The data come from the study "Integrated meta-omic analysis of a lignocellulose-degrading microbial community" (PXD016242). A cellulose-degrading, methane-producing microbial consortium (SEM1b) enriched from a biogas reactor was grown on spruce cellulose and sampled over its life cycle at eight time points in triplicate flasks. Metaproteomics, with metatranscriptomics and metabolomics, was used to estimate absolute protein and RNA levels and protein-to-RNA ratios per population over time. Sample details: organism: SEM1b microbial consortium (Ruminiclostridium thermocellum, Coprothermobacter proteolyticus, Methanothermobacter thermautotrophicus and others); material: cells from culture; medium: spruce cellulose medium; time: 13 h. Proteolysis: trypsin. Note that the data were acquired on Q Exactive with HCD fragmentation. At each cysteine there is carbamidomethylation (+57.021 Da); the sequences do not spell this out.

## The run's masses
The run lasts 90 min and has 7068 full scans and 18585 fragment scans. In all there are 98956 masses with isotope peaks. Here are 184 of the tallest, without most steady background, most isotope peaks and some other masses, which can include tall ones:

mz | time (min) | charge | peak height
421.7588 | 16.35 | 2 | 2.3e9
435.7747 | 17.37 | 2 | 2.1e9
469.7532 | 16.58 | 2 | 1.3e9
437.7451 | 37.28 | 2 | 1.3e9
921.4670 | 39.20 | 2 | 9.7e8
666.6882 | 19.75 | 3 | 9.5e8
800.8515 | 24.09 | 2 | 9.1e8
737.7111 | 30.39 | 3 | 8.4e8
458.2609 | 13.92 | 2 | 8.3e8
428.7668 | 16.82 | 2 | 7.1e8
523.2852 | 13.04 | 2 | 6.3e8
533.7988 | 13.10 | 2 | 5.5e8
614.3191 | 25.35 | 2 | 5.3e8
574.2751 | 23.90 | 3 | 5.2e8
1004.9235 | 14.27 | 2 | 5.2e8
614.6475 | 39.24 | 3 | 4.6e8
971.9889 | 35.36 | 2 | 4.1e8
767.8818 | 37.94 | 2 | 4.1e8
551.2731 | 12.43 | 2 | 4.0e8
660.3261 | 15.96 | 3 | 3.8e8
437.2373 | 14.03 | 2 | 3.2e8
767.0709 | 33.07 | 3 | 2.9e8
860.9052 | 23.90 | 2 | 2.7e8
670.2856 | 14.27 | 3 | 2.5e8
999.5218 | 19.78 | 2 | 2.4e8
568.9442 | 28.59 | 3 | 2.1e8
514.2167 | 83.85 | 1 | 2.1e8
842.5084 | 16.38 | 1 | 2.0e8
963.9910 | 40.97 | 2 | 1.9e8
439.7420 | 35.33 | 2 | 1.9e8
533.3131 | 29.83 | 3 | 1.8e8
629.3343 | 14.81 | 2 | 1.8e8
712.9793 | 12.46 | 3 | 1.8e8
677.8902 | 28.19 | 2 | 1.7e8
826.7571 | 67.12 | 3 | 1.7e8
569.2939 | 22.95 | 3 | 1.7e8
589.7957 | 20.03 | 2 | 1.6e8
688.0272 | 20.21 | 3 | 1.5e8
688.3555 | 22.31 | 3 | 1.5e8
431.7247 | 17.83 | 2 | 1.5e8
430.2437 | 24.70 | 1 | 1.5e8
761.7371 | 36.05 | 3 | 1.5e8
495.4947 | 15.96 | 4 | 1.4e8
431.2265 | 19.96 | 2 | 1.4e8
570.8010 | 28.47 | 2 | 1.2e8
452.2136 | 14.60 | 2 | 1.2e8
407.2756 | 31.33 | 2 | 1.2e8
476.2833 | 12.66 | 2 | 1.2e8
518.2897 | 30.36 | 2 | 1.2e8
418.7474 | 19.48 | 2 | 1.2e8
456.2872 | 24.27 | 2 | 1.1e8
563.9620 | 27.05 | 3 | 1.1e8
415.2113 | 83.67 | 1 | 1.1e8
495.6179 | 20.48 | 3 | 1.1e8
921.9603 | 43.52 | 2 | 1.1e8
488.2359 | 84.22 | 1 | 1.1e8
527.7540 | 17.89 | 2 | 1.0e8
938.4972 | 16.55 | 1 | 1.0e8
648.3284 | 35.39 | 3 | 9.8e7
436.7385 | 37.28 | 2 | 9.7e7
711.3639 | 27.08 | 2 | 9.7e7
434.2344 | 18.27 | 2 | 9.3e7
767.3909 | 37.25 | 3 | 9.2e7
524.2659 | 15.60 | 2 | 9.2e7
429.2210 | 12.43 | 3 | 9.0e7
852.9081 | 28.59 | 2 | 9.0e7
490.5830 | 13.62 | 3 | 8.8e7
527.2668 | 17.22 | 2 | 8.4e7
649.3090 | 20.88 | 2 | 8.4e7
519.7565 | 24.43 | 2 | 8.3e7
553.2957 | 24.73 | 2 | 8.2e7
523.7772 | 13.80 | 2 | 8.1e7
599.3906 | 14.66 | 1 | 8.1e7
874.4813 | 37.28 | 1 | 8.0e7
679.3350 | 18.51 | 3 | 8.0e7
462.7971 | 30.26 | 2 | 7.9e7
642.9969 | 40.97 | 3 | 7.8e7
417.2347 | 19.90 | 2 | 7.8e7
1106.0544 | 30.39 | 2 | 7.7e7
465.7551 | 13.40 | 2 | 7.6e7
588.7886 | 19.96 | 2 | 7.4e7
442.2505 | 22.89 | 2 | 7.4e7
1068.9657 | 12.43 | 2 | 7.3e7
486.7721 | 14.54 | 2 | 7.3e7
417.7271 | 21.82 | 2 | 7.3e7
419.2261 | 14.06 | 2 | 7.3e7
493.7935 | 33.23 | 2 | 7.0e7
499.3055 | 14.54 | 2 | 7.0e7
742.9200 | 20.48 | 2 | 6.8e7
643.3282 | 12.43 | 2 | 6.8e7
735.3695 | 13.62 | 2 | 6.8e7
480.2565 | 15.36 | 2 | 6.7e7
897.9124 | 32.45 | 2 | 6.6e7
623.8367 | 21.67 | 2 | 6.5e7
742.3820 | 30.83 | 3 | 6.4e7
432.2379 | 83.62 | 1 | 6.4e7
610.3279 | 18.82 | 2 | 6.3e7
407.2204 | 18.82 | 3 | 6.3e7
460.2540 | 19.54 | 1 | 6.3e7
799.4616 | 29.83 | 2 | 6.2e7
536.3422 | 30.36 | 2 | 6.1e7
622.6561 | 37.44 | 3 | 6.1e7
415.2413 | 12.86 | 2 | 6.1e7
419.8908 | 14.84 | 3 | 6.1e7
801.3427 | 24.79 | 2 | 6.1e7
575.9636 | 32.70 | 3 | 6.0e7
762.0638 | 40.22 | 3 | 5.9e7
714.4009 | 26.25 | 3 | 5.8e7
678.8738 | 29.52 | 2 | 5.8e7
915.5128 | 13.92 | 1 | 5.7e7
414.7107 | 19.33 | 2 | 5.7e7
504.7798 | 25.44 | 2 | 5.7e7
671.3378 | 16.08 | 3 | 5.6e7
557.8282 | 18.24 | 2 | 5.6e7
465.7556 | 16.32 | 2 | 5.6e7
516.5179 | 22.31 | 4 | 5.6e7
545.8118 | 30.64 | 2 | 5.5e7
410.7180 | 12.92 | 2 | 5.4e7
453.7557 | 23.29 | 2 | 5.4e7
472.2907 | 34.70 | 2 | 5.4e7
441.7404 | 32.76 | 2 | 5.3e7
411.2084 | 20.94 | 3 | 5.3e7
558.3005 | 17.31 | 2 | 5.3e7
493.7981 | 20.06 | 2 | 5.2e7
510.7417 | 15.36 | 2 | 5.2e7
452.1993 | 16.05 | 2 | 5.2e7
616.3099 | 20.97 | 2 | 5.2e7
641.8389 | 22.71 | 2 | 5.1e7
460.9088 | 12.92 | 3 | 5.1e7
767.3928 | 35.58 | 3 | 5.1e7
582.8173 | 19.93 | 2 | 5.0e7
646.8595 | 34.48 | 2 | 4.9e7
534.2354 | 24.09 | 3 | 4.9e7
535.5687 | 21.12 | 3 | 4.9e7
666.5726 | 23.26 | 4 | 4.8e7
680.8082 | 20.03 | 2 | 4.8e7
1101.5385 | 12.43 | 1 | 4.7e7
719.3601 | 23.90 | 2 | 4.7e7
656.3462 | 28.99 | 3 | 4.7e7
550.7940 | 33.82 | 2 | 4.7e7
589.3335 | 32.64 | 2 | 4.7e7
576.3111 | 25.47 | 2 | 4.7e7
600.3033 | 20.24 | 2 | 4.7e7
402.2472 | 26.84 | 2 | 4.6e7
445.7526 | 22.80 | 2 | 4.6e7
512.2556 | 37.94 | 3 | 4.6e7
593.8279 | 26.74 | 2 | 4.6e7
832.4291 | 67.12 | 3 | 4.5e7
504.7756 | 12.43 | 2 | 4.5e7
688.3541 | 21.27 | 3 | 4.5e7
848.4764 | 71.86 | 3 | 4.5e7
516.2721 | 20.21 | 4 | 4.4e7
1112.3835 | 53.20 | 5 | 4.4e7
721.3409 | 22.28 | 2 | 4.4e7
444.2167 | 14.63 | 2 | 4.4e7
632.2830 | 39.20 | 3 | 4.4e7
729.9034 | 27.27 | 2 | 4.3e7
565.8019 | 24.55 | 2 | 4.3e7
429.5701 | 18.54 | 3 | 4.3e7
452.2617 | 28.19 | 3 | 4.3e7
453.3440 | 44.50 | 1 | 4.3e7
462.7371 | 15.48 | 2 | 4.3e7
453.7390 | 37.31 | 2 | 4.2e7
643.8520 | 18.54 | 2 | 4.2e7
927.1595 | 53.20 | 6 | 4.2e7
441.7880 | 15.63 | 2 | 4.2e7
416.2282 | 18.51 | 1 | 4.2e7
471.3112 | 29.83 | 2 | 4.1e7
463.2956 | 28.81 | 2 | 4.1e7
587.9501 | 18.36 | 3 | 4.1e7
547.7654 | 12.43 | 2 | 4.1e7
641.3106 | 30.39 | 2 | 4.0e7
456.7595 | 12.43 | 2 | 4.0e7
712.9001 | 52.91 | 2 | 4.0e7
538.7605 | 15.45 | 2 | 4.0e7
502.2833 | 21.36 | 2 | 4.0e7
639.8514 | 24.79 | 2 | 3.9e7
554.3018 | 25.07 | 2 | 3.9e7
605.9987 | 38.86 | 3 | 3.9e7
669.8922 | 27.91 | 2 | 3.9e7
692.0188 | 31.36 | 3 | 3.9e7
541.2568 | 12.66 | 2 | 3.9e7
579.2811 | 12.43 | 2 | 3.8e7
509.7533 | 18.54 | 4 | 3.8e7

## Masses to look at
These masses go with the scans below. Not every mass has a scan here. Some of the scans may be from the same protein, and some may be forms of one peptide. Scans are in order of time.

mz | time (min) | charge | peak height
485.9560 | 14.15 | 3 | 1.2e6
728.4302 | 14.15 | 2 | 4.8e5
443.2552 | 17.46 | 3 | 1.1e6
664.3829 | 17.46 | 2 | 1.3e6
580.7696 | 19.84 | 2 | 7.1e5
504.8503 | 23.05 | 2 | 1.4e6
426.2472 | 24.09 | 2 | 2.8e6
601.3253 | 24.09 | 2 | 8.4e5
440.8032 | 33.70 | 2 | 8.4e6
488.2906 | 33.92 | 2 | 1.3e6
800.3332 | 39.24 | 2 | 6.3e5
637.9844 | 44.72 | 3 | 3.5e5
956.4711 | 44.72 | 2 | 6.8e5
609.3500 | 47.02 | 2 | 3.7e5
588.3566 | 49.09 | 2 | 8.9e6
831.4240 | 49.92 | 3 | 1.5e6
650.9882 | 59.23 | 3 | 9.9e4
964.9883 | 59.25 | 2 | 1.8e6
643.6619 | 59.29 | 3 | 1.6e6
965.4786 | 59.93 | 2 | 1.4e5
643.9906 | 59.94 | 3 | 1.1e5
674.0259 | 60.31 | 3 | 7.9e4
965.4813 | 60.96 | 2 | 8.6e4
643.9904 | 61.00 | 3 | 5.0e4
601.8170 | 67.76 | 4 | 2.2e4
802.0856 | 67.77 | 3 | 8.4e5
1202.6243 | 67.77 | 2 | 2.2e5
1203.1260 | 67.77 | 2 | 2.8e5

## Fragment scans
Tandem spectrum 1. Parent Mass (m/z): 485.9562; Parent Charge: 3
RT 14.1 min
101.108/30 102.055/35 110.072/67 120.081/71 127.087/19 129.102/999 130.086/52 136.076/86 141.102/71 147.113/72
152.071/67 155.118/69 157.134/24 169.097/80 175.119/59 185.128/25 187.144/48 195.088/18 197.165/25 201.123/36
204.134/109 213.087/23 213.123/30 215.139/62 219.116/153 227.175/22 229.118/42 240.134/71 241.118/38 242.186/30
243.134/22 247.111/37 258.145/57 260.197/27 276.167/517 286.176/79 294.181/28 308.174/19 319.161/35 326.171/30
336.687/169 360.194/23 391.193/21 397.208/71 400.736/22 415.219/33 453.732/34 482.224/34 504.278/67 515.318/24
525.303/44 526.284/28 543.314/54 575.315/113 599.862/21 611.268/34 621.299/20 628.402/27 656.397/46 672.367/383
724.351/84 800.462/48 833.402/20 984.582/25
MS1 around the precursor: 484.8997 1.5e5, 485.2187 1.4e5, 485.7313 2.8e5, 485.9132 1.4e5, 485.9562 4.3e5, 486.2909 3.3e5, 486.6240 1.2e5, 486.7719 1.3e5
Sequences that fit:
* KETIAIKPALDTR	almost certain
Peak assignments: 101.108: a1; 102.055: E immonium; 175.119: y1; 240.134: b2-H2O; 241.118: b2-NH3; 258.145: b2; 276.167: y2; 286.176: internal TIA; 336.687: y6++; 391.193: y3; 397.208: internal PALD; 400.736: y7++; 415.219: internal ETIA; 504.278: y4; 515.318: a5; 525.303: b5-H2O; 526.284: b5-NH3; 543.314: b5; 575.315: y5; 599.862: y11++; 628.402: a6; 656.397: b6; 672.367: y6; 800.462: y7; 984.582: y9

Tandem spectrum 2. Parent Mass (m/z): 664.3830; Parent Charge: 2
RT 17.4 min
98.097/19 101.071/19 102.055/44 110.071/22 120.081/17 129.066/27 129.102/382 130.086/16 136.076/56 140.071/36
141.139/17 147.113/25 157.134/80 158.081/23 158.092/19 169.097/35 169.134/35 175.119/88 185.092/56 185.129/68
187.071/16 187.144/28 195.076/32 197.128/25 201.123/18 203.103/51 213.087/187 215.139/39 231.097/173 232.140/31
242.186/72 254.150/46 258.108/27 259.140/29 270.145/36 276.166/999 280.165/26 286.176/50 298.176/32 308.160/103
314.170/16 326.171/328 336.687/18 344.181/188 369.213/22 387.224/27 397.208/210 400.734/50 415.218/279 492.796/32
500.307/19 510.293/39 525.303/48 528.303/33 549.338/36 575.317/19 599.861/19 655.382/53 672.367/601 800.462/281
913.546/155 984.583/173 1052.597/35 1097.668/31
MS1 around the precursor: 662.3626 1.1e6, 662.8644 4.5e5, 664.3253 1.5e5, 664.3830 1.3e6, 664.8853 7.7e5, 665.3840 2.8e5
Against scan 1, this peptide measures about 128.10 Da lighter. Shared peaks include that scan's y2, y5, y6, y6++, y7, y7++, y9 and y11++. Shifted by that mass: scan 1's b5 to 415.218 (b4 here), b6 to 528.303 (b5 here).
Sequences that fit:
* ETIAIKPALDTR	almost certain
Peak assignments: 102.055: a1; 157.134: internal IA-CO; 158.092: y1-NH3; 169.097: internal PA; 175.119: y1; 185.129: internal IA; 187.144: internal TI-CO; 197.128: internal TI-H2O; 203.103: a2; 213.087: b2-H2O; 215.139: internal TI; 231.097: b2; 242.186: internal IK; 259.140: y2-NH3; 276.166: y2; 286.176: internal TIA; 326.171: b3-H2O; 336.687: y6++; 344.181: b3; 387.224: a4; 397.208: b4-H2O; 400.734: y7++; 415.218: b4; 492.796: y9++; 500.307: a5; 510.293: b5-H2O; 528.303: b5; 549.338: y10++; 575.317: y5; 599.861: y11++; 655.382: p-H2O++; 672.367: y6; 800.462: y7; 913.546: y8; 984.583: y9; 1052.597: b10; 1097.668: y10

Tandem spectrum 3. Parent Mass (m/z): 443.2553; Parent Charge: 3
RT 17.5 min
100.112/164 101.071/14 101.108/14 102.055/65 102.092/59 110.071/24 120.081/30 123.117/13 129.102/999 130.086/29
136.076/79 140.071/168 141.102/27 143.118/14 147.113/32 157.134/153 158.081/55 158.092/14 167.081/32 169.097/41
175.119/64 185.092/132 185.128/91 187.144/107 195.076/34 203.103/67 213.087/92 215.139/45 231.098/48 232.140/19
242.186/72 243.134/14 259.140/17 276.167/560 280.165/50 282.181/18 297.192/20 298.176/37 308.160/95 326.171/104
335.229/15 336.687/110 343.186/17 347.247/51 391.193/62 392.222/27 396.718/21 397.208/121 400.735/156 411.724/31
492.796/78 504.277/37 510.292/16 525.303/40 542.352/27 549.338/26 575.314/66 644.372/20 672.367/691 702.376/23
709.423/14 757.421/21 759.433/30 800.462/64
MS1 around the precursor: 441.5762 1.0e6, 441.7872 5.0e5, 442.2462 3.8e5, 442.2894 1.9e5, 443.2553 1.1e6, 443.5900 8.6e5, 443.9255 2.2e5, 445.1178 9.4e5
Same neutral mass as scan 2, at another charge and at about the same time. Recurring here: scan 2's y2, y5, y6, y6++, y7, y7++, y9++ and y10++.
Sequences that fit:
* ETIAIKPALDTR	highly likely
Peak assignments: 101.108: K immonium; 102.055: a1; 141.102: internal PA-CO; 157.134: internal IA-CO; 158.092: y1-NH3; 169.097: internal PA; 175.119: y1; 185.128: internal IA; 187.144: internal TI-CO; 203.103: a2; 213.087: b2-H2O; 215.139: internal TI; 231.098: b2; 242.186: internal IK; 259.140: y2-NH3; 276.167: y2; 282.181: internal PAL; 297.192: internal KPA; 326.171: b3-H2O; 336.687: y6++; 391.193: y3; 392.222: y7-NH3++; 397.208: b4-H2O; 400.735: y7++; 492.796: y9++; 504.277: y4; 510.292: b5-H2O; 549.338: y10++; 575.314: y5; 672.367: y6; 800.462: y7

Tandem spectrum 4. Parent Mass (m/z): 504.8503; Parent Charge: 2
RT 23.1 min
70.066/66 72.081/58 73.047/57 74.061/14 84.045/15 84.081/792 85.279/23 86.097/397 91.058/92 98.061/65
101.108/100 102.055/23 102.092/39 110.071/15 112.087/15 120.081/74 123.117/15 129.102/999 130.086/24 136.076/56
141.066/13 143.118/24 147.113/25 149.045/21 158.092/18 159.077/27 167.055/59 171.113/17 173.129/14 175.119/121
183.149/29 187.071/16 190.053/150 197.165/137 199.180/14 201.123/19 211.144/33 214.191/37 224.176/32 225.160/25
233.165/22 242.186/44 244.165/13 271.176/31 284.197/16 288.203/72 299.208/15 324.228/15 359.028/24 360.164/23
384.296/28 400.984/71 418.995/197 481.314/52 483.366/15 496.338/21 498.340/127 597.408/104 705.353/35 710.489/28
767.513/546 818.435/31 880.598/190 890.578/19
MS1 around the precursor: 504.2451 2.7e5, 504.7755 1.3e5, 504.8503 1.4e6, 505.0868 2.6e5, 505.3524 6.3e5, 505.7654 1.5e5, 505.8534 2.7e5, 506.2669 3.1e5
Sequences that fit:
* KLGLVPILR	almost certain
Peak assignments: 70.066: P immonium; 72.081: V immonium; 84.081: K-NH3 immonium; 86.097: L/I immonium; 101.108: a1; 112.087: R-NH3 immonium; 158.092: y1-NH3; 175.119: y1; 214.191: a2; 224.176: b2-H2O; 225.160: b2-NH3; 242.186: b2; 271.176: y2-NH3; 284.197: internal LGL; 288.203: y2; 299.208: b3; 324.228: internal PIL; 481.314: y4-NH3; 496.338: p-NH3++; 498.340: y4; 597.408: y5; 710.489: y6; 767.513: y7; 880.598: y8

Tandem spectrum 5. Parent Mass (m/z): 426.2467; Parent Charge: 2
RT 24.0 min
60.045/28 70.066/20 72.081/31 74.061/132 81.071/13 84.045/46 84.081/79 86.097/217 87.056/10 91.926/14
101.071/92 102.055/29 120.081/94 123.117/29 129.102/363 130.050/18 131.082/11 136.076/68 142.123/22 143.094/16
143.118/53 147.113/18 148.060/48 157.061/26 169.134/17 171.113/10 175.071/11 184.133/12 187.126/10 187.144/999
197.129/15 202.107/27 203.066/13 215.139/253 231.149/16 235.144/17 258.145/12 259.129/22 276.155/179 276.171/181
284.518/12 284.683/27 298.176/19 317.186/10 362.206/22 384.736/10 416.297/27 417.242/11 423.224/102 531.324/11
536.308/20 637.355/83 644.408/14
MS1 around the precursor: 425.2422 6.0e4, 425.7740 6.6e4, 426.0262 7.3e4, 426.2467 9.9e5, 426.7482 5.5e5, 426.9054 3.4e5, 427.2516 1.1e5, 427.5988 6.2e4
Sequences that fit:
* TLTLFKE	almost certain
Peak assignments: 74.061: a1; 84.045: E-H2O immonium; 84.081: K-NH3 immonium; 86.097: L/I immonium; 102.055: E immonium; 120.081: F immonium; 130.050: y1-H2O; 148.060: y1; 187.144: a2; 197.129: b2-H2O; 215.139: b2; 258.145: y2-H2O; 259.129: y2-NH3; 276.155: y2; 276.171: internal FK; 298.176: b3-H2O; 362.206: internal TLF; 417.242: p-H2O++; 423.224: y3; 536.308: y4; 637.355: y5

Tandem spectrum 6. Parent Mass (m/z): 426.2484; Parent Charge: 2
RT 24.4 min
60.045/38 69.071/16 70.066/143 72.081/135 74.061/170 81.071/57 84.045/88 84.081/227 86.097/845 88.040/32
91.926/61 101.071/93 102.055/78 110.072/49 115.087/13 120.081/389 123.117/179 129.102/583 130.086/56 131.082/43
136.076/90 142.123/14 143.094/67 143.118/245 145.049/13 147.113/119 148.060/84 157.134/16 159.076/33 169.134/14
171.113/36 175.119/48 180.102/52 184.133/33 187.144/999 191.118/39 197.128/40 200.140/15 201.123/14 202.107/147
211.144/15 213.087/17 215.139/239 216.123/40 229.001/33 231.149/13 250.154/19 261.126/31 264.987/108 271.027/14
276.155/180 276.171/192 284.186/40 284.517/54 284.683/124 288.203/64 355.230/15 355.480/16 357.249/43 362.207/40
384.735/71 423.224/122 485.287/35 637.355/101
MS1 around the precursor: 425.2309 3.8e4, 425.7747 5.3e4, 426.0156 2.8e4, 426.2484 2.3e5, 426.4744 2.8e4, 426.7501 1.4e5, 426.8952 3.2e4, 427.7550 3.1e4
The same precursor as scan 5 and at about the same time. The peaks in common include that scan's b2, y1, y2, y3 and y5.
Sequences that fit:
* TLTLFKE	more likely than not
Peak assignments: 74.061: a1; 84.045: E-H2O immonium; 84.081: K-NH3 immonium; 86.097: L/I immonium; 102.055: E immonium; 120.081: F immonium; 148.060: y1; 187.144: a2; 197.128: b2-H2O; 215.139: b2; 276.155: y2; 276.171: internal FK; 362.207: internal TLF; 423.224: y3; 637.355: y5

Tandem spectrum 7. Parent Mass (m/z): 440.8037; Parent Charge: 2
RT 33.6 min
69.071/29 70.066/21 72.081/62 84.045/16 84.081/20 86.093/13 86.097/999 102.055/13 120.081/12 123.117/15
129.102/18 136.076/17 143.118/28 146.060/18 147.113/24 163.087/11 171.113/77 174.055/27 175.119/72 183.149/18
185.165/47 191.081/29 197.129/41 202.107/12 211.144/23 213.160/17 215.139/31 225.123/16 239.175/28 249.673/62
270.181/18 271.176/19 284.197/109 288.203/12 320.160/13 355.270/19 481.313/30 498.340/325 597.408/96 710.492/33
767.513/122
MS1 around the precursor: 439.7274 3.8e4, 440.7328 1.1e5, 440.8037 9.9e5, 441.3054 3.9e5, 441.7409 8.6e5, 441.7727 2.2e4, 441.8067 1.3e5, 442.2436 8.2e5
Against scan 4, the neutral mass is about 128.09 Da lighter. Recurring here: scan 4's y1, y2, y4, y5, y6 and y7. Moved by the same mass: that scan's b3 to 171.113 (b2 here).
Sequences that fit:
* LGLVPILR	almost certain
Peak assignments: 70.066: P immonium; 72.081: V immonium; 86.097: L/I immonium; 143.118: a2; 171.113: b2; 175.119: y1; 183.149: internal PI-CO; 185.165: internal LV-CO; 197.129: internal VP; 211.144: internal PI; 213.160: internal LV; 249.673: y4++; 270.181: internal GLV; 271.176: y2-NH3; 284.197: b3; 288.203: y2; 481.313: y4-NH3; 498.340: y4; 597.408: y5; 710.492: y6; 767.513: y7

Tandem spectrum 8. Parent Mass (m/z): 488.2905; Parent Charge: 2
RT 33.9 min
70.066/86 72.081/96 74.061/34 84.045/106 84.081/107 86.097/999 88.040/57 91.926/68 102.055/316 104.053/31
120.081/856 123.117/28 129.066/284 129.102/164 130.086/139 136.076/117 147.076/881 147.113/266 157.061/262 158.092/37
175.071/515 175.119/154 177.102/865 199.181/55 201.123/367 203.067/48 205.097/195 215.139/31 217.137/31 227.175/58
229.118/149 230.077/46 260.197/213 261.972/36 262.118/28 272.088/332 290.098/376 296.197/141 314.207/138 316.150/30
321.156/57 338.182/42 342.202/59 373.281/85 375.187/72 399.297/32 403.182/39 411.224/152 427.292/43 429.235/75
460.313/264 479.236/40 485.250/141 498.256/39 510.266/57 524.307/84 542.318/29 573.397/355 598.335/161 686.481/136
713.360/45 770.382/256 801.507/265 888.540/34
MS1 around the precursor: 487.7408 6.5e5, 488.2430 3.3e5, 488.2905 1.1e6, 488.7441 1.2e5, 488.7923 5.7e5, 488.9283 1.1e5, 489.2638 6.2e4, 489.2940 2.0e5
Sequences that fit:
* SSDIISLLK	almost certain
Peak assignments: 84.081: K-NH3 immonium; 86.097: L/I immonium; 88.040: D immonium; 129.102: y1-H2O; 130.086: y1-NH3; 147.076: a2; 147.113: y1; 157.061: b2-H2O; 175.071: b2; 199.181: internal II-CO; 201.123: internal IS; 203.067: internal SD; 227.175: internal II; 229.118: internal DI; 260.197: y2; 272.088: b3-H2O; 290.098: b3; 296.197: internal IIS-H2O; 314.207: internal IIS; 316.150: internal SDI; 342.202: internal DII; 373.281: y3; 375.187: a4; 403.182: b4; 427.292: internal IISL; 429.235: internal SDII; 460.313: y4; 498.256: b5-H2O; 573.397: y5; 686.481: y6; 801.507: y7; 888.540: y8
Likely interfering peptide: GFGDIFYR (2+, m/z 487.74): 175.119: y1; 205.097: b2; 262.118: b3; 338.182: y2; 485.250: y3; 598.335: y4; 713.360: y5; 770.382: y6

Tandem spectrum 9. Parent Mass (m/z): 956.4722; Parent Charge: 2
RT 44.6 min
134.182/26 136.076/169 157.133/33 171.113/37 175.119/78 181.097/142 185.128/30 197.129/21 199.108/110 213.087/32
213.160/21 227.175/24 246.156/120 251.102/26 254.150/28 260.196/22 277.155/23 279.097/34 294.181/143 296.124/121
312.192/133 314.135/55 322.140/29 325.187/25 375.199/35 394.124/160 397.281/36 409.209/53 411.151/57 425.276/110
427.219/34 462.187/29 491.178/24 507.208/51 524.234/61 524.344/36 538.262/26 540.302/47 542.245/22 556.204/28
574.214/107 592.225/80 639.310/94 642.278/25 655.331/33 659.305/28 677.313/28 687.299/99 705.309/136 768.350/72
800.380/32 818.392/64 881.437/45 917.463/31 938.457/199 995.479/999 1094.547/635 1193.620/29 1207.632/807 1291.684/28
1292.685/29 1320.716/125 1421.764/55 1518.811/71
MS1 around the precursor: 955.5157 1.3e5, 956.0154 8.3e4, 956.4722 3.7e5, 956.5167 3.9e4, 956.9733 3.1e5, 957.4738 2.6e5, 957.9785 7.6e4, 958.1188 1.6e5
Sequences that fit:
* YDDPTILVGGLETYEAR	almost certain
Peak assignments: 136.076: Y immonium; 171.113: internal GL; 175.119: y1; 181.097: internal PT-H2O; 199.108: internal PT; 213.087: internal DP; 213.160: internal LV; 227.175: internal IL; 246.156: y2; 251.102: a2; 279.097: b2; 294.181: internal PTI-H2O; 296.124: internal DPT-H2O; 312.192: internal PTI; 314.135: internal DPT; 375.199: y3; 394.124: b3; 425.276: internal PTIL; 427.219: internal DPTI; 491.178: b4; 524.344: internal PTILV; 538.262: y4; 574.214: b5-H2O; 592.225: b5; 639.310: y5; 677.313: a6; 687.299: b6-H2O; 705.309: b6; 768.350: y6; 800.380: b7-H2O; 818.392: b7; 881.437: y7; 917.463: b8; 938.457: y8; 995.479: y9; 1094.547: y10; 1207.632: y11; 1320.716: y12; 1421.764: y13; 1518.811: y14

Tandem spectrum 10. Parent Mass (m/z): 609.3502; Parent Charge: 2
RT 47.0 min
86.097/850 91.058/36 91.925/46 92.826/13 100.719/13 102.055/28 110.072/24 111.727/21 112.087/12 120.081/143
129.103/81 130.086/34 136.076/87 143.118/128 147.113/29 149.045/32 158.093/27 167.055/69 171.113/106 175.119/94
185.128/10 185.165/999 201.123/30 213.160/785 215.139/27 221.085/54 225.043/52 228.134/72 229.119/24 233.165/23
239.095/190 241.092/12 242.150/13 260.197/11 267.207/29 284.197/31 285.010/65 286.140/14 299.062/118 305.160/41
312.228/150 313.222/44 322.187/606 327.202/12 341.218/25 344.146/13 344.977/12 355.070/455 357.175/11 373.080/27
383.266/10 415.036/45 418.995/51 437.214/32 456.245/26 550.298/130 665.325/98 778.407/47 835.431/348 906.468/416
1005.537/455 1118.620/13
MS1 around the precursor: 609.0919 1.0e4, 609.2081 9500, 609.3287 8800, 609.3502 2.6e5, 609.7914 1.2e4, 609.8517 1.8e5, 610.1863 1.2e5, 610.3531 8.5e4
Sequences that fit:
* VIVAGLDLDFR	almost certain
Peak assignments: 86.097: L/I immonium; 112.087: R-NH3 immonium; 120.081: F immonium; 143.118: internal VA-CO; 158.093: y1-NH3; 171.113: internal VA; 175.119: y1; 185.165: a2; 201.123: internal LD-CO; 213.160: b2; 228.134: internal VAG; 229.119: internal LD; 242.150: internal AGL; 284.197: internal IVA; 286.140: internal GLD; 305.160: y2-NH3; 312.228: b3; 322.187: y2; 341.218: internal IVAG; 344.146: internal DLD; 357.175: internal AGLD; 383.266: b4; 437.214: y3; 550.298: y4; 665.325: y5; 778.407: y6; 835.431: y7; 906.468: y8; 1005.537: y9; 1118.620: y10

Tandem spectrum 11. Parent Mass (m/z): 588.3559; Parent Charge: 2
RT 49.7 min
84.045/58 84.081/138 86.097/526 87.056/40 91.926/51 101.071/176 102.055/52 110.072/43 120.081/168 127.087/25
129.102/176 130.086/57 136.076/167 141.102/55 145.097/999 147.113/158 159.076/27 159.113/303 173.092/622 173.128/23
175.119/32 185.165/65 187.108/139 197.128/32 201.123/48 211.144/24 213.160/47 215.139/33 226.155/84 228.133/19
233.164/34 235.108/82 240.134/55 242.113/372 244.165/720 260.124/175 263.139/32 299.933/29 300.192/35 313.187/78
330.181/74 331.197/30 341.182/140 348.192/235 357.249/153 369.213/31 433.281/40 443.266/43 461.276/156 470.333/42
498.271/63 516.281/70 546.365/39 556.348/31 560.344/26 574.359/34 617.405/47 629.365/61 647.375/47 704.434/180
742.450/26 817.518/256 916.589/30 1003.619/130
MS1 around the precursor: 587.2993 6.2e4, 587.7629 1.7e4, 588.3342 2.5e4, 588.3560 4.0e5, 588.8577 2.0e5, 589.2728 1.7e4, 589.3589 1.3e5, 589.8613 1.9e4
Sequences that fit: unknown

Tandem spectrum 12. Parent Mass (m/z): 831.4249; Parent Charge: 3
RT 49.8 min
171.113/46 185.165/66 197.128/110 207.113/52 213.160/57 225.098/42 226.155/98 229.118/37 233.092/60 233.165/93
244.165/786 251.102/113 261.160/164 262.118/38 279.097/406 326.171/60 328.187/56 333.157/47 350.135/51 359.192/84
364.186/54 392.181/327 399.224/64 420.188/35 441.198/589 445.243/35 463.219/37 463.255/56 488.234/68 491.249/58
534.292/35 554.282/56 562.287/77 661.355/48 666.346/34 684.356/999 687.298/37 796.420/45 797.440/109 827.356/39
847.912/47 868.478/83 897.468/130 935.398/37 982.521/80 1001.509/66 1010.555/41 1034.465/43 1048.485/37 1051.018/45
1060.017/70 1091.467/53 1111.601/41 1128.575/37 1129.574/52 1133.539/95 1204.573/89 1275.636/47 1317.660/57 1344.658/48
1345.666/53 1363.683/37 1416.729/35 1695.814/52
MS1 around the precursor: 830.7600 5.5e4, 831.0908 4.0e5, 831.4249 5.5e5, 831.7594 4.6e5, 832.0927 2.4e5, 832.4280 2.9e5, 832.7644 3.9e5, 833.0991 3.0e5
Sequences that fit:
* YDLVAVVSHSGFSFNAIPVEDPK selected as M+1	almost certain
Peak assignments: 171.113: internal VA; 185.165: internal LV-CO; 197.128: internal PV; 213.160: internal LV; 225.098: internal SH; 226.155: y2-H2O; 229.118: internal DL; 244.165: y2; 251.102: a2; 262.118: internal FN; 279.097: b2; 326.171: internal PVE; 328.187: internal DLV; 333.157: internal FNA; 359.192: y3; 364.186: a3; 392.181: b3; 399.224: y7++; 420.188: internal SFNA; 441.198: internal PVED; 463.255: a4; 488.234: y4; 491.249: b4; 534.292: a5; 562.287: b5; 661.355: b6; 666.346: y6-H2O; 684.356: y6; 797.440: y7; 847.912: b16++; 868.478: y8; 982.521: y9; 1128.575: b11; 1129.574: b11 M+1; 1275.636: b12; 1344.658: b13-H2O; 1345.666: y12-H2O; 1363.683: y12

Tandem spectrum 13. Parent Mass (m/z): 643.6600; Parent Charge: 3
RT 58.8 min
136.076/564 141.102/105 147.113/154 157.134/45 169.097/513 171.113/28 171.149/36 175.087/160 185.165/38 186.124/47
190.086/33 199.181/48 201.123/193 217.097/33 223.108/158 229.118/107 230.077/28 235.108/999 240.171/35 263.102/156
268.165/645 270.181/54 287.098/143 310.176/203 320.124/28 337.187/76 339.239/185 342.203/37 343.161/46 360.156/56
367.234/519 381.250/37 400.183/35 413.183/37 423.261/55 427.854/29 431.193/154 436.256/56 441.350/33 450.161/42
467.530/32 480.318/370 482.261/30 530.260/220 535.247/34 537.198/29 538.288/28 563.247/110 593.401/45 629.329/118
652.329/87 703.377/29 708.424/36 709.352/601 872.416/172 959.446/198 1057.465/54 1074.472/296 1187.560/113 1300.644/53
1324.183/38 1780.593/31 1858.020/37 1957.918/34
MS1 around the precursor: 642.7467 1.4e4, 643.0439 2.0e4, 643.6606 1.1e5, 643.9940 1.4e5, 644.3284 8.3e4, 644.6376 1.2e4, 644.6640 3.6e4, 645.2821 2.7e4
Sequences that fit:
* DFPAVVIIDSYGNDLYK	almost certain
Peak assignments: 136.076: Y immonium; 141.102: internal PA-CO; 147.113: y1; 169.097: internal PA; 171.113: internal AV; 201.123: internal ID-CO; 229.118: internal ID; 230.077: internal ND; 235.108: a2; 263.102: b2; 268.165: internal PAV; 270.181: internal AVV; 287.098: internal GND; 310.176: y2; 342.203: internal IID; 343.161: internal NDL; 360.156: b3; 367.234: internal PAVV; 400.183: internal GNDL; 413.183: b4-H2O; 423.261: y3; 431.193: b4; 450.161: internal YGND; 480.318: internal PAVVI; 530.260: b5; 538.288: y4; 593.401: internal PAVVII; 629.329: b6; 652.329: y5; 709.352: y6; 872.416: y7; 959.446: y8; 1074.472: y9; 1187.560: y10; 1300.644: y11

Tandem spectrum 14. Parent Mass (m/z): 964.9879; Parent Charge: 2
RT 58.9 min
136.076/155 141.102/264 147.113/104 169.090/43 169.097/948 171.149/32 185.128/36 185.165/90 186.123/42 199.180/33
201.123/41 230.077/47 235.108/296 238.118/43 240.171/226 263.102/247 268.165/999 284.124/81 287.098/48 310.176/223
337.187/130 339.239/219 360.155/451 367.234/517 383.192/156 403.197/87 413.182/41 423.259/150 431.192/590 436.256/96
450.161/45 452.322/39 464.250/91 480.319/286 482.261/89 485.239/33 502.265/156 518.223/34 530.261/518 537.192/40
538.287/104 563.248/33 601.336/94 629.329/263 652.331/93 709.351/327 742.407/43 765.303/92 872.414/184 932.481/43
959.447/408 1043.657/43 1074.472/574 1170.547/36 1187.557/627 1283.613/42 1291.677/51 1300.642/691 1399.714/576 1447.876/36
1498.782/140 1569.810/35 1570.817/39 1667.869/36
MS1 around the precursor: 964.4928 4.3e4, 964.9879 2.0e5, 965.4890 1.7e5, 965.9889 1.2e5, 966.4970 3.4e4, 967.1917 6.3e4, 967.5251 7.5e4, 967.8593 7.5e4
Same neutral mass as scan 13, at another charge and at about the same time. The peaks in common include that scan's y4, y5, y6, y7, y8, y9, y10 and y11.
Sequences that fit:
* DFPAVVIIDSYGNDLYK	almost certain
Peak assignments: 136.076: Y immonium; 141.102: internal PA-CO; 147.113: y1; 169.097: internal PA; 230.077: internal ND; 235.108: a2; 263.102: b2; 268.165: internal PAV; 287.098: internal GND; 310.176: y2; 360.155: b3; 367.234: internal PAVV; 403.197: a4; 413.182: b4-H2O; 423.259: y3; 431.192: b4; 450.161: internal YGND; 480.319: internal PAVVI; 502.265: a5; 530.261: b5; 538.287: y4; 601.336: a6; 629.329: b6; 652.331: y5; 709.351: y6; 742.407: b7; 872.414: y7; 959.447: y8; 1074.472: y9; 1187.557: y10; 1283.613: y11-NH3; 1300.642: y11; 1399.714: y12; 1498.782: y13; 1569.810: y14; 1570.817: y14 M+1

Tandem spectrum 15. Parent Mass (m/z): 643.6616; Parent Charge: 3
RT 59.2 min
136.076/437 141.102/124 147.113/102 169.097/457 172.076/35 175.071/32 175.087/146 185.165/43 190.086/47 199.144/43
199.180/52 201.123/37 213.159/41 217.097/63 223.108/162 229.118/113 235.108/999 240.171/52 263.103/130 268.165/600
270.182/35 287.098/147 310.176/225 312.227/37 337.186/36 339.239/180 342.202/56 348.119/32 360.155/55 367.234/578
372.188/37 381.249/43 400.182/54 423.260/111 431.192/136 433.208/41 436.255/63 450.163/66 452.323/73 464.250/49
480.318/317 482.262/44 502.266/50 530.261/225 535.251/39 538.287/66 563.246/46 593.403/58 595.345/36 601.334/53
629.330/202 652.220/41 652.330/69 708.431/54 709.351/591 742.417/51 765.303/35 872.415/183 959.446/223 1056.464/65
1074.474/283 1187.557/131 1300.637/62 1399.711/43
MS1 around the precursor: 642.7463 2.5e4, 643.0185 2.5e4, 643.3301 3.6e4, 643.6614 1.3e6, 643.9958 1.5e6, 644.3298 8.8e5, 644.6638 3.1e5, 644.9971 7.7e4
Same neutral mass as scan 14, at another charge and at about the same time. Recurring here: that scan's y5, y6, y7, y8, y9, y10, y11 and y12.
Sequences that fit:
* DFPAVVIIDSYGNDLYK	almost certain
Peak assignments: 136.076: Y immonium; 141.102: internal PA-CO; 147.113: y1; 169.097: internal PA; 185.165: internal VI-CO; 199.144: internal VV; 201.123: internal ID-CO; 213.159: internal VI; 229.118: internal ID; 235.108: a2; 263.103: b2; 268.165: internal PAV; 270.182: internal AVV; 287.098: internal GND; 310.176: y2; 312.227: internal VVI; 342.202: internal IID; 360.155: b3; 367.234: internal PAVV; 400.182: internal GNDL; 423.260: y3; 431.192: b4; 450.163: internal YGND; 480.318: internal PAVVI; 502.266: a5; 530.261: b5; 538.287: y4; 593.403: internal PAVVII; 601.334: a6; 629.330: b6; 652.330: y5; 709.351: y6; 742.417: b7; 872.415: y7; 959.446: y8; 1056.464: y9-H2O; 1074.474: y9; 1187.557: y10; 1300.637: y11; 1399.711: y12

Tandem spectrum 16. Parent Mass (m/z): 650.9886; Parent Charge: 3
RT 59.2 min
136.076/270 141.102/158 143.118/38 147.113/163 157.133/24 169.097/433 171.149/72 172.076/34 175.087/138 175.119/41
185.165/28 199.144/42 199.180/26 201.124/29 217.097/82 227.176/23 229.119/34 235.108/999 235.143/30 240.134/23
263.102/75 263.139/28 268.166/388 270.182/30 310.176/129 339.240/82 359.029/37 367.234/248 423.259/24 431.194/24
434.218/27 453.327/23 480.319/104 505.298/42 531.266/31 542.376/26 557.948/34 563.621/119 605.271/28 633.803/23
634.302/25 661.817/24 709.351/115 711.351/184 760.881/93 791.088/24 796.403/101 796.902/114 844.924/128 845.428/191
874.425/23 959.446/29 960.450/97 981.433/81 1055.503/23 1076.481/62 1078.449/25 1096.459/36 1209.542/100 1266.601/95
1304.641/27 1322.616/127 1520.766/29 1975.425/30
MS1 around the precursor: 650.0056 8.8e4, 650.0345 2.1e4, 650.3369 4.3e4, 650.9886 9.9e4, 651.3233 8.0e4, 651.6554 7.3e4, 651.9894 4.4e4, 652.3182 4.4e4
Compared with scan 15, the neutral mass is about 21.98 Da heavier. The peaks in common include scan 15's b2, b4, y1, y2, y3, y6 and y8. Shifted by that mass: that scan's y9 to 1096.459, y10 to 1209.542, y11 to 1322.616.
Sequences that fit:
* DFPAVVIIDSYGNDLYK with a sodium ion in place of a proton (+21.982 Da) (unlocalised)	highly likely
Peak assignments: 136.076: Y immonium; 141.102: internal PA-CO; 147.113: y1; 169.097: internal PA; 171.149: internal VV-CO; 199.144: internal VV; 199.180: internal II-CO; 201.124: internal DL-CO; 227.176: internal II; 229.119: internal DL; 235.108: a2; 263.102: b2; 268.166: internal PAV; 270.182: internal AVV; 310.176: y2; 367.234: internal PAVV; 423.259: y3; 431.194: b4; 480.319: internal PAVVI; 563.621: y15+++; 605.271: y10++; 661.817: y11++; 709.351: y6; 711.351: y12++; 760.881: y13++; 796.403: y14++; 796.902: y14++ M+1; 844.924: y15++; 845.428: y15++ M+1; 959.446: y8; 1078.449: y9-H2O; 1096.459: y9; 1209.542: y10; 1322.616: y11; 1520.766: y13

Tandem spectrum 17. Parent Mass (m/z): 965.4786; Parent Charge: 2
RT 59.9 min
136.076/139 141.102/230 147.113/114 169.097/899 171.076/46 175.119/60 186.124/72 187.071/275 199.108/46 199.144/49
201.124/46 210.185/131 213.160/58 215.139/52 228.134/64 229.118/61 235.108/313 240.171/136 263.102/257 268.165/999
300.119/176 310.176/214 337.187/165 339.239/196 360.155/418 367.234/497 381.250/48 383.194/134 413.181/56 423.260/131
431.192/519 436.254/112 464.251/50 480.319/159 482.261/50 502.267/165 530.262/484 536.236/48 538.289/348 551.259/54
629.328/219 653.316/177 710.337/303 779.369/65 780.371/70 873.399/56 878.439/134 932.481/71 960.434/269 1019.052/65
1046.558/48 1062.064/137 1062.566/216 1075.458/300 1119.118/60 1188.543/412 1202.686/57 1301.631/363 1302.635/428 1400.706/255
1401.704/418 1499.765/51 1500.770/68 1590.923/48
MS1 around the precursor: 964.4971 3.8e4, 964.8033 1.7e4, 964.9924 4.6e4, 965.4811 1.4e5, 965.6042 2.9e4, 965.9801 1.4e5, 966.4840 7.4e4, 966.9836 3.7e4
Compared with scan 15, this peptide measures about 0.98 Da heavier. Recurring here: scan 15's b3, b4, b5, b6, y1, y2, y3 and y4. Shifted by that mass: that scan's y5 to 653.316, y6 to 710.337, y7 to 873.399, y8 to 960.434, y9 to 1075.458.
Sequences that fit:
* DFPAVVIIDSYGN(+0.98)DLYK	almost certain
Peak assignments: 136.076: Y immonium; 141.102: internal PA-CO; 147.113: y1; 169.097: internal PA; 199.144: internal VV; 201.124: internal ID-CO; 213.160: internal VI; 229.118: internal ID; 235.108: a2; 263.102: b2; 268.165: internal PAV; 310.176: y2; 360.155: b3; 367.234: internal PAVV; 413.181: b4-H2O; 423.260: y3; 431.192: b4; 480.319: internal PAVVI; 502.267: a5; 530.262: b5; 538.289: y4; 629.328: b6; 653.316: y5; 710.337: y6; 873.399: y7; 960.434: y8; 1075.458: y9; 1188.543: y10; 1301.631: y11; 1302.635: y11 M+1; 1400.706: y12; 1401.704: y12 M+1; 1499.765: y13; 1500.770: y13 M+1

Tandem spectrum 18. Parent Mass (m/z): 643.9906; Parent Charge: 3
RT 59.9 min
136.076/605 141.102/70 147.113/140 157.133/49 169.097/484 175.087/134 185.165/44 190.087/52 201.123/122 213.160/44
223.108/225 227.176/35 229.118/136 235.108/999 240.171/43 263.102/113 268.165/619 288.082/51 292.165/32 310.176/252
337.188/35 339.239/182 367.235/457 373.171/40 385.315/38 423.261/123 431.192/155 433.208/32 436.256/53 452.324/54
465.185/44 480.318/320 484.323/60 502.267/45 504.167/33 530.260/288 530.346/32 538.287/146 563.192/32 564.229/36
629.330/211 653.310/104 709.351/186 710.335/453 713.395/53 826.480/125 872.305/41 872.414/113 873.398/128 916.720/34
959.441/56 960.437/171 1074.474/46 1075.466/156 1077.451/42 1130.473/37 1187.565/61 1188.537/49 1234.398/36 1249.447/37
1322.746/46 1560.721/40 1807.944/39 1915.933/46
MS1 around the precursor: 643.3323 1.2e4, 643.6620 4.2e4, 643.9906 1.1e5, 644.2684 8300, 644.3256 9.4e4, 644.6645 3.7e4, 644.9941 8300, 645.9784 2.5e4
Same neutral mass as scan 17, in a different charge state and at about the same time. Recurring here: that scan's y3, y4, y5, y6, y7, y8, y9 and y10.
Sequences that fit:
* DFPAVVIIDSYGN(+0.98)DLYK	almost certain
Peak assignments: 136.076: Y immonium; 141.102: internal PA-CO; 147.113: y1; 169.097: internal PA; 185.165: internal VI-CO; 201.123: internal ID-CO; 213.160: internal VI; 227.176: internal II; 229.118: internal ID; 235.108: a2; 263.102: b2; 268.165: internal PAV; 288.082: internal GN(+0.98)D; 292.165: y2-H2O; 310.176: y2; 367.235: internal PAVV; 423.261: y3; 431.192: b4; 480.318: internal PAVVI; 502.267: a5; 530.260: b5; 538.287: y4; 629.330: b6; 653.310: y5; 710.335: y6; 873.398: y7; 960.437: y8; 1075.466: y9; 1188.537: y10

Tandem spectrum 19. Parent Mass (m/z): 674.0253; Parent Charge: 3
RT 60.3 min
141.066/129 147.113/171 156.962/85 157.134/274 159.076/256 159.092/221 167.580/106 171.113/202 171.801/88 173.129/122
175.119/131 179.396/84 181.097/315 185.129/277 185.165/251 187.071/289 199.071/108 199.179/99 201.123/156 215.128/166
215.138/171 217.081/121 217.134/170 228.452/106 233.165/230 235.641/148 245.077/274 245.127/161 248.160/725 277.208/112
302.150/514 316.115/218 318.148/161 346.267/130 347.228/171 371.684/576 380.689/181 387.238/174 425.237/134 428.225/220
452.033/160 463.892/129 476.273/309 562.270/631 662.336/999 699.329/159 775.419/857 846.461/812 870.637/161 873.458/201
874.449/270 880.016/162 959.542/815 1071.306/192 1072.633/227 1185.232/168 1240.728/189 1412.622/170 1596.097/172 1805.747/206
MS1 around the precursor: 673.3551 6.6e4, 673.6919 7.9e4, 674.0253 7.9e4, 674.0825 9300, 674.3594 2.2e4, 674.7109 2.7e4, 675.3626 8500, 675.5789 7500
Sequences that fit:
* GEPFGIM(+15.99)PTLLALADEVTK selected as M+2	highly likely
Peak assignments: 147.113: y1; 159.076: a2; 187.071: b2; 248.160: y2; 302.150: internal PFG; 316.115: internal ADE; 318.148: internal GIM(+15.99); 347.228: y3; 476.273: y4; 562.270: internal PFGIM(+15.99); 662.336: y6; 775.419: y7; 846.461: y8; 959.542: y9; 1072.633: y10

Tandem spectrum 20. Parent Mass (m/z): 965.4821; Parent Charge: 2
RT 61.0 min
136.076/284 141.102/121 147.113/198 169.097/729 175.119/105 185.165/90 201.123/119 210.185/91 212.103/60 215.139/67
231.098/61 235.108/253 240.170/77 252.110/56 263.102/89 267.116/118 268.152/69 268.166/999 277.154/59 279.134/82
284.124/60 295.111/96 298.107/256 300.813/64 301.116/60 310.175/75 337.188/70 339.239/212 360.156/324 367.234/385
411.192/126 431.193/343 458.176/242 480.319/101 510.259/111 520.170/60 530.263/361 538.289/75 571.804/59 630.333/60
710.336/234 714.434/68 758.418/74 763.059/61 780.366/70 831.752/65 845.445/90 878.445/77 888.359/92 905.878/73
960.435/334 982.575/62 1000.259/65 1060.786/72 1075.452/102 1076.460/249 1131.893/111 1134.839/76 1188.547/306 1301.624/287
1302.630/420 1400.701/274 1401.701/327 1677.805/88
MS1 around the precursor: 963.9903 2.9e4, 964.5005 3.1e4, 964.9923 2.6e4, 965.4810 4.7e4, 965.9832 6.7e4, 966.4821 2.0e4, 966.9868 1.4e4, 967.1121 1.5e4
The same neutral mass as scan 18, at another charge. Shared peaks include scan 18's b5, y1, y2, y4, y6, y8, y9 and y10.
Sequences that fit:
* DFPAVVIIDSYGN(+0.98)DLYK	almost certain
Peak assignments: 136.076: Y immonium; 147.113: y1; 235.108: a2; 263.102: b2; 268.166: internal PAV; 310.175: y2; 360.156: b3; 367.234: internal PAVV; 431.193: b4; 480.319: internal PAVVI; 530.263: b5; 538.289: y4; 710.336: y6; 960.435: y8; 1075.452: y9; 1188.547: y10; 1301.624: y11; 1302.630: y11 M+1; 1400.701: y12; 1401.701: y12 M+1

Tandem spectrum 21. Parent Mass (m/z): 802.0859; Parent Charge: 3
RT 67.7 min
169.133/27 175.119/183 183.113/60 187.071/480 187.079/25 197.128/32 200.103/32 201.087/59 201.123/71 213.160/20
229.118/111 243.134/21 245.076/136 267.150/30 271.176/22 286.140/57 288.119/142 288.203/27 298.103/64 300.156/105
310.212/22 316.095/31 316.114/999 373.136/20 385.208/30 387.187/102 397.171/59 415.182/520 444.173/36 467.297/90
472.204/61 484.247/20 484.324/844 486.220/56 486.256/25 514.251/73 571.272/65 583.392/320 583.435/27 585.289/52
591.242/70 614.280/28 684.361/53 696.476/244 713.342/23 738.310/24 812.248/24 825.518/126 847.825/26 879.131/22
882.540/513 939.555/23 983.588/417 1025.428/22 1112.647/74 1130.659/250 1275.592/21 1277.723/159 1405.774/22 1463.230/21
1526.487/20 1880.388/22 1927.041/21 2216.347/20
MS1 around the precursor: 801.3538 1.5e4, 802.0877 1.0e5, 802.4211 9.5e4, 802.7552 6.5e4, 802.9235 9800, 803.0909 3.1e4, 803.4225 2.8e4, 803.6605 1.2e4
Sequences that fit:
* DAEVVGIDEAQFFTGELVPVIR	almost certain
Peak assignments: 169.133: internal VP-CO; 175.119: y1; 187.071: b2; 197.128: internal VP; 200.103: internal AQ; 201.087: internal AE; 201.123: internal EV-CO; 213.160: internal LV; 229.118: internal EV; 243.134: internal EL; 245.076: internal DE; 271.176: y2-NH3; 286.140: internal GID; 288.119: a3; 288.203: y2; 298.103: b3-H2O; 300.156: internal AEV; 310.212: internal LVP; 316.114: b3; 385.208: internal EVVG; 387.187: a4; 397.171: b4-H2O; 415.182: b4; 444.173: internal DEAQ; 467.297: y4-NH3; 484.324: y4; 486.256: a5; 514.251: b5; 571.272: b6; 583.392: y5; 684.361: b7; 696.476: y6; 825.518: y7; 882.540: y8; 983.588: y9; 1112.647: y10-H2O; 1130.659: y10; 1277.723: y11; 1405.774: y12

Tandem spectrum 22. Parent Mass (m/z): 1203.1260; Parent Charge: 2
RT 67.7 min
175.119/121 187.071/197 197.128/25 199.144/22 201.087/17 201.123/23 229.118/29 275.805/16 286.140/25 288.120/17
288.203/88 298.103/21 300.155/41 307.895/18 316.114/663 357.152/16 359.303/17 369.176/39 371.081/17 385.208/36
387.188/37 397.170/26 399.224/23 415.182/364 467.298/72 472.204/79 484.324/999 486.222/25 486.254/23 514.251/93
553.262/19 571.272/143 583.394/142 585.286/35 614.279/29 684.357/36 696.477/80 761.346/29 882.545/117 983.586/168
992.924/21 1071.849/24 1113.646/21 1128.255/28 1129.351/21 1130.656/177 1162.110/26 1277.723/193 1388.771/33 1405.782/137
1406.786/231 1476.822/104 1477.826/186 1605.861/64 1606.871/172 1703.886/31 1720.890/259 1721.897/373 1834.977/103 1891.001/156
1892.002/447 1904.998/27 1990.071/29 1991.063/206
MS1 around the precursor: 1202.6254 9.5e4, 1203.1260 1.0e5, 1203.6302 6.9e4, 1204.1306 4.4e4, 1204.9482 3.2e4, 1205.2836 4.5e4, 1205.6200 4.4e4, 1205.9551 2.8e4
Sequences that fit:
* DAEVVGIDEAQFFTGELVPVIR selected as M+1	almost certain
Peak assignments: 175.119: y1; 187.071: b2; 197.128: internal VP; 199.144: internal VV; 201.087: internal AE; 201.123: internal EV-CO; 229.118: internal EV; 286.140: internal GID; 288.120: a3; 288.203: y2; 298.103: b3-H2O; 300.155: internal AEV; 316.114: b3; 385.208: internal EVVG; 387.188: a4; 397.170: b4-H2O; 399.224: internal AEVV; 415.182: b4; 467.298: y4-NH3; 484.324: y4; 486.254: a5; 514.251: b5; 553.262: b6-H2O; 571.272: b6; 583.394: y5; 684.357: b7; 696.477: y6; 882.545: y8; 983.586: y9; 1130.656: y10; 1277.723: y11; 1405.782: y12; 1406.786: y12 M+1; 1476.822: y13; 1477.826: y13 M+1; 1605.861: y14; 1606.871: y14 M+1; 1720.890: y15; 1721.897: y15 M+1; 1891.001: y17; 1892.002: y17 M+1; 1990.071: y18; 1991.063: y18 M+1

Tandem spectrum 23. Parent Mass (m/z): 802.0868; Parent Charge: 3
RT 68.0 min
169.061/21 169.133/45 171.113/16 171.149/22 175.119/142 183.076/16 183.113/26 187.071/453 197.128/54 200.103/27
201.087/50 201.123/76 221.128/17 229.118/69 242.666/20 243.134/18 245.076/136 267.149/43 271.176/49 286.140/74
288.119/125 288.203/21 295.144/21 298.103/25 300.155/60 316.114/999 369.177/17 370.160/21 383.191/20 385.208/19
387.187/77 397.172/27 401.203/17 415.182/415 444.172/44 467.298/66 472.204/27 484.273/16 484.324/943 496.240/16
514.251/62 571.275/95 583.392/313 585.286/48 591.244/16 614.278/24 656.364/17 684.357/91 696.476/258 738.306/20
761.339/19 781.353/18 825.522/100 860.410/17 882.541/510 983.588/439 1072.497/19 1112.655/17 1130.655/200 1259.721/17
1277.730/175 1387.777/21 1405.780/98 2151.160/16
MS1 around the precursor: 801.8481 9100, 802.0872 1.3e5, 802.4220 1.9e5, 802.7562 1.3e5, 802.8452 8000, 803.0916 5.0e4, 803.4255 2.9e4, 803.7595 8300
Same precursor as scan 21 and at about the same time. The peaks in common include that scan's y5, y6, y7, y8, y9, y10, y11 and y12.
Sequences that fit:
* DAEVVGIDEAQFFTGELVPVIR	almost certain
Peak assignments: 169.061: b2-H2O; 169.133: internal VP-CO; 171.113: internal GI; 175.119: y1; 183.076: internal AE-H2O; 187.071: b2; 197.128: internal VP; 200.103: internal AQ; 201.087: internal AE; 201.123: internal EV-CO; 229.118: internal EV; 242.666: y4++; 243.134: internal EL; 245.076: internal DE; 267.149: internal FF-CO; 271.176: y2-NH3; 286.140: internal GID; 288.119: a3; 288.203: y2; 295.144: internal FF; 298.103: b3-H2O; 300.155: internal AEV; 316.114: b3; 385.208: internal EVVG; 387.187: a4; 397.172: b4-H2O; 401.203: internal TGEL; 415.182: b4; 444.172: internal DEAQ; 467.298: y4-NH3; 484.324: y4; 496.240: b5-H2O; 514.251: b5; 571.275: b6; 583.392: y5; 656.364: a7; 684.357: b7; 696.476: y6; 825.522: y7; 882.541: y8; 983.588: y9; 1112.655: y10-H2O; 1130.655: y10; 1259.721: y11-H2O; 1277.730: y11; 1387.777: y12-H2O; 1405.780: y12

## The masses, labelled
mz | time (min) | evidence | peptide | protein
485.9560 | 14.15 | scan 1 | KETIAIKPALDTR | tdk
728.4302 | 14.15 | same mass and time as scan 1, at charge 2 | KETIAIKPALDTR | tdk
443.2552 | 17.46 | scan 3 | ETIAIKPALDTR | tdk
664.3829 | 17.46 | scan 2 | ETIAIKPALDTR | tdk
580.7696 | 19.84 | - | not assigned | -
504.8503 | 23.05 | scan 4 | KLGLVPILR | upp
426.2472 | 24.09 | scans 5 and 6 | TLTLFKE | tdk
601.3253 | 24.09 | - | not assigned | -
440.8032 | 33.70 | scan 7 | LGLVPILR | upp
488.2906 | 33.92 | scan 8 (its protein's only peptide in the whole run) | SSDIISLLK | NusG antitermination factor (A3DF65) (rests on one peptide)
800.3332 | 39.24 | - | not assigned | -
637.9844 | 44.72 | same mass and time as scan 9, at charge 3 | YDDPTILVGGLETYEAR | tdk
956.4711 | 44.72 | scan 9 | YDDPTILVGGLETYEAR | tdk
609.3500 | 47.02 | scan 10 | VIVAGLDLDFR | tdk
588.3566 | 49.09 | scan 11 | not assigned | -
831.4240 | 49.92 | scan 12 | YDLVAVVSHSGFSFNAIPVEDPK selected as M+1 | tdk
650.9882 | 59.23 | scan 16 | DFPAVVIIDSYGNDLYK and a sodium ion in place of a proton (+21.982 Da), position not fixed by the fragments | Hydro-lyase, Fe-S type, tartrate/fumarate subfamily, beta subunit (A3DK07)
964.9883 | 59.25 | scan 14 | DFPAVVIIDSYGNDLYK | Hydro-lyase, Fe-S type, tartrate/fumarate subfamily, beta subunit (A3DK07)
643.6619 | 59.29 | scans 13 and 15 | DFPAVVIIDSYGNDLYK | Hydro-lyase, Fe-S type, tartrate/fumarate subfamily, beta subunit (A3DK07)
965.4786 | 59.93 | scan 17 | DFPAVVIIDSYGN(+0.98)DLYK | Hydro-lyase, Fe-S type, tartrate/fumarate subfamily, beta subunit (A3DK07)
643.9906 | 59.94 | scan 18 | DFPAVVIIDSYGN(+0.98)DLYK | Hydro-lyase, Fe-S type, tartrate/fumarate subfamily, beta subunit (A3DK07)
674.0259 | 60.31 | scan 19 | GEPFGIM(+15.99)PTLLALADEVTK selected as M+2 | tdk
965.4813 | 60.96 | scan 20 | DFPAVVIIDSYGN(+0.98)DLYK | Hydro-lyase, Fe-S type, tartrate/fumarate subfamily, beta subunit (A3DK07)
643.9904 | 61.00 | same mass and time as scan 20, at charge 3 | DFPAVVIIDSYGN(+0.98)DLYK | Hydro-lyase, Fe-S type, tartrate/fumarate subfamily, beta subunit (A3DK07)
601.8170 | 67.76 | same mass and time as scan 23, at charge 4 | DAEVVGIDEAQFFTGELVPVIR | tdk
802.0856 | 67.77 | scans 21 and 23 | DAEVVGIDEAQFFTGELVPVIR | tdk
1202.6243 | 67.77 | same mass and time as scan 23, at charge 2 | DAEVVGIDEAQFFTGELVPVIR | tdk
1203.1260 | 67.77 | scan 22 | DAEVVGIDEAQFFTGELVPVIR selected as M+1 | tdk

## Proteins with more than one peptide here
- Scans 1, 2, 3, 5, 9, 10, 12, 19, 21, 22 and 23: 8 peptides of Thymidine kinase (tdk, B5Y8S5, Coprothermobacter proteolyticus). These scans cover residues 37-72, 80-101, 110-139, 165-181 and 192-198 of its 198 residues. Scan 6 may belong here too.
- Scans 4 and 7: 2 peptides of Uracil phosphoribosyltransferase (upp, A0A1H2R2F3, Tepidimicrobium xylanilyticum). These scans cover residues 71-79 of its 209 residues.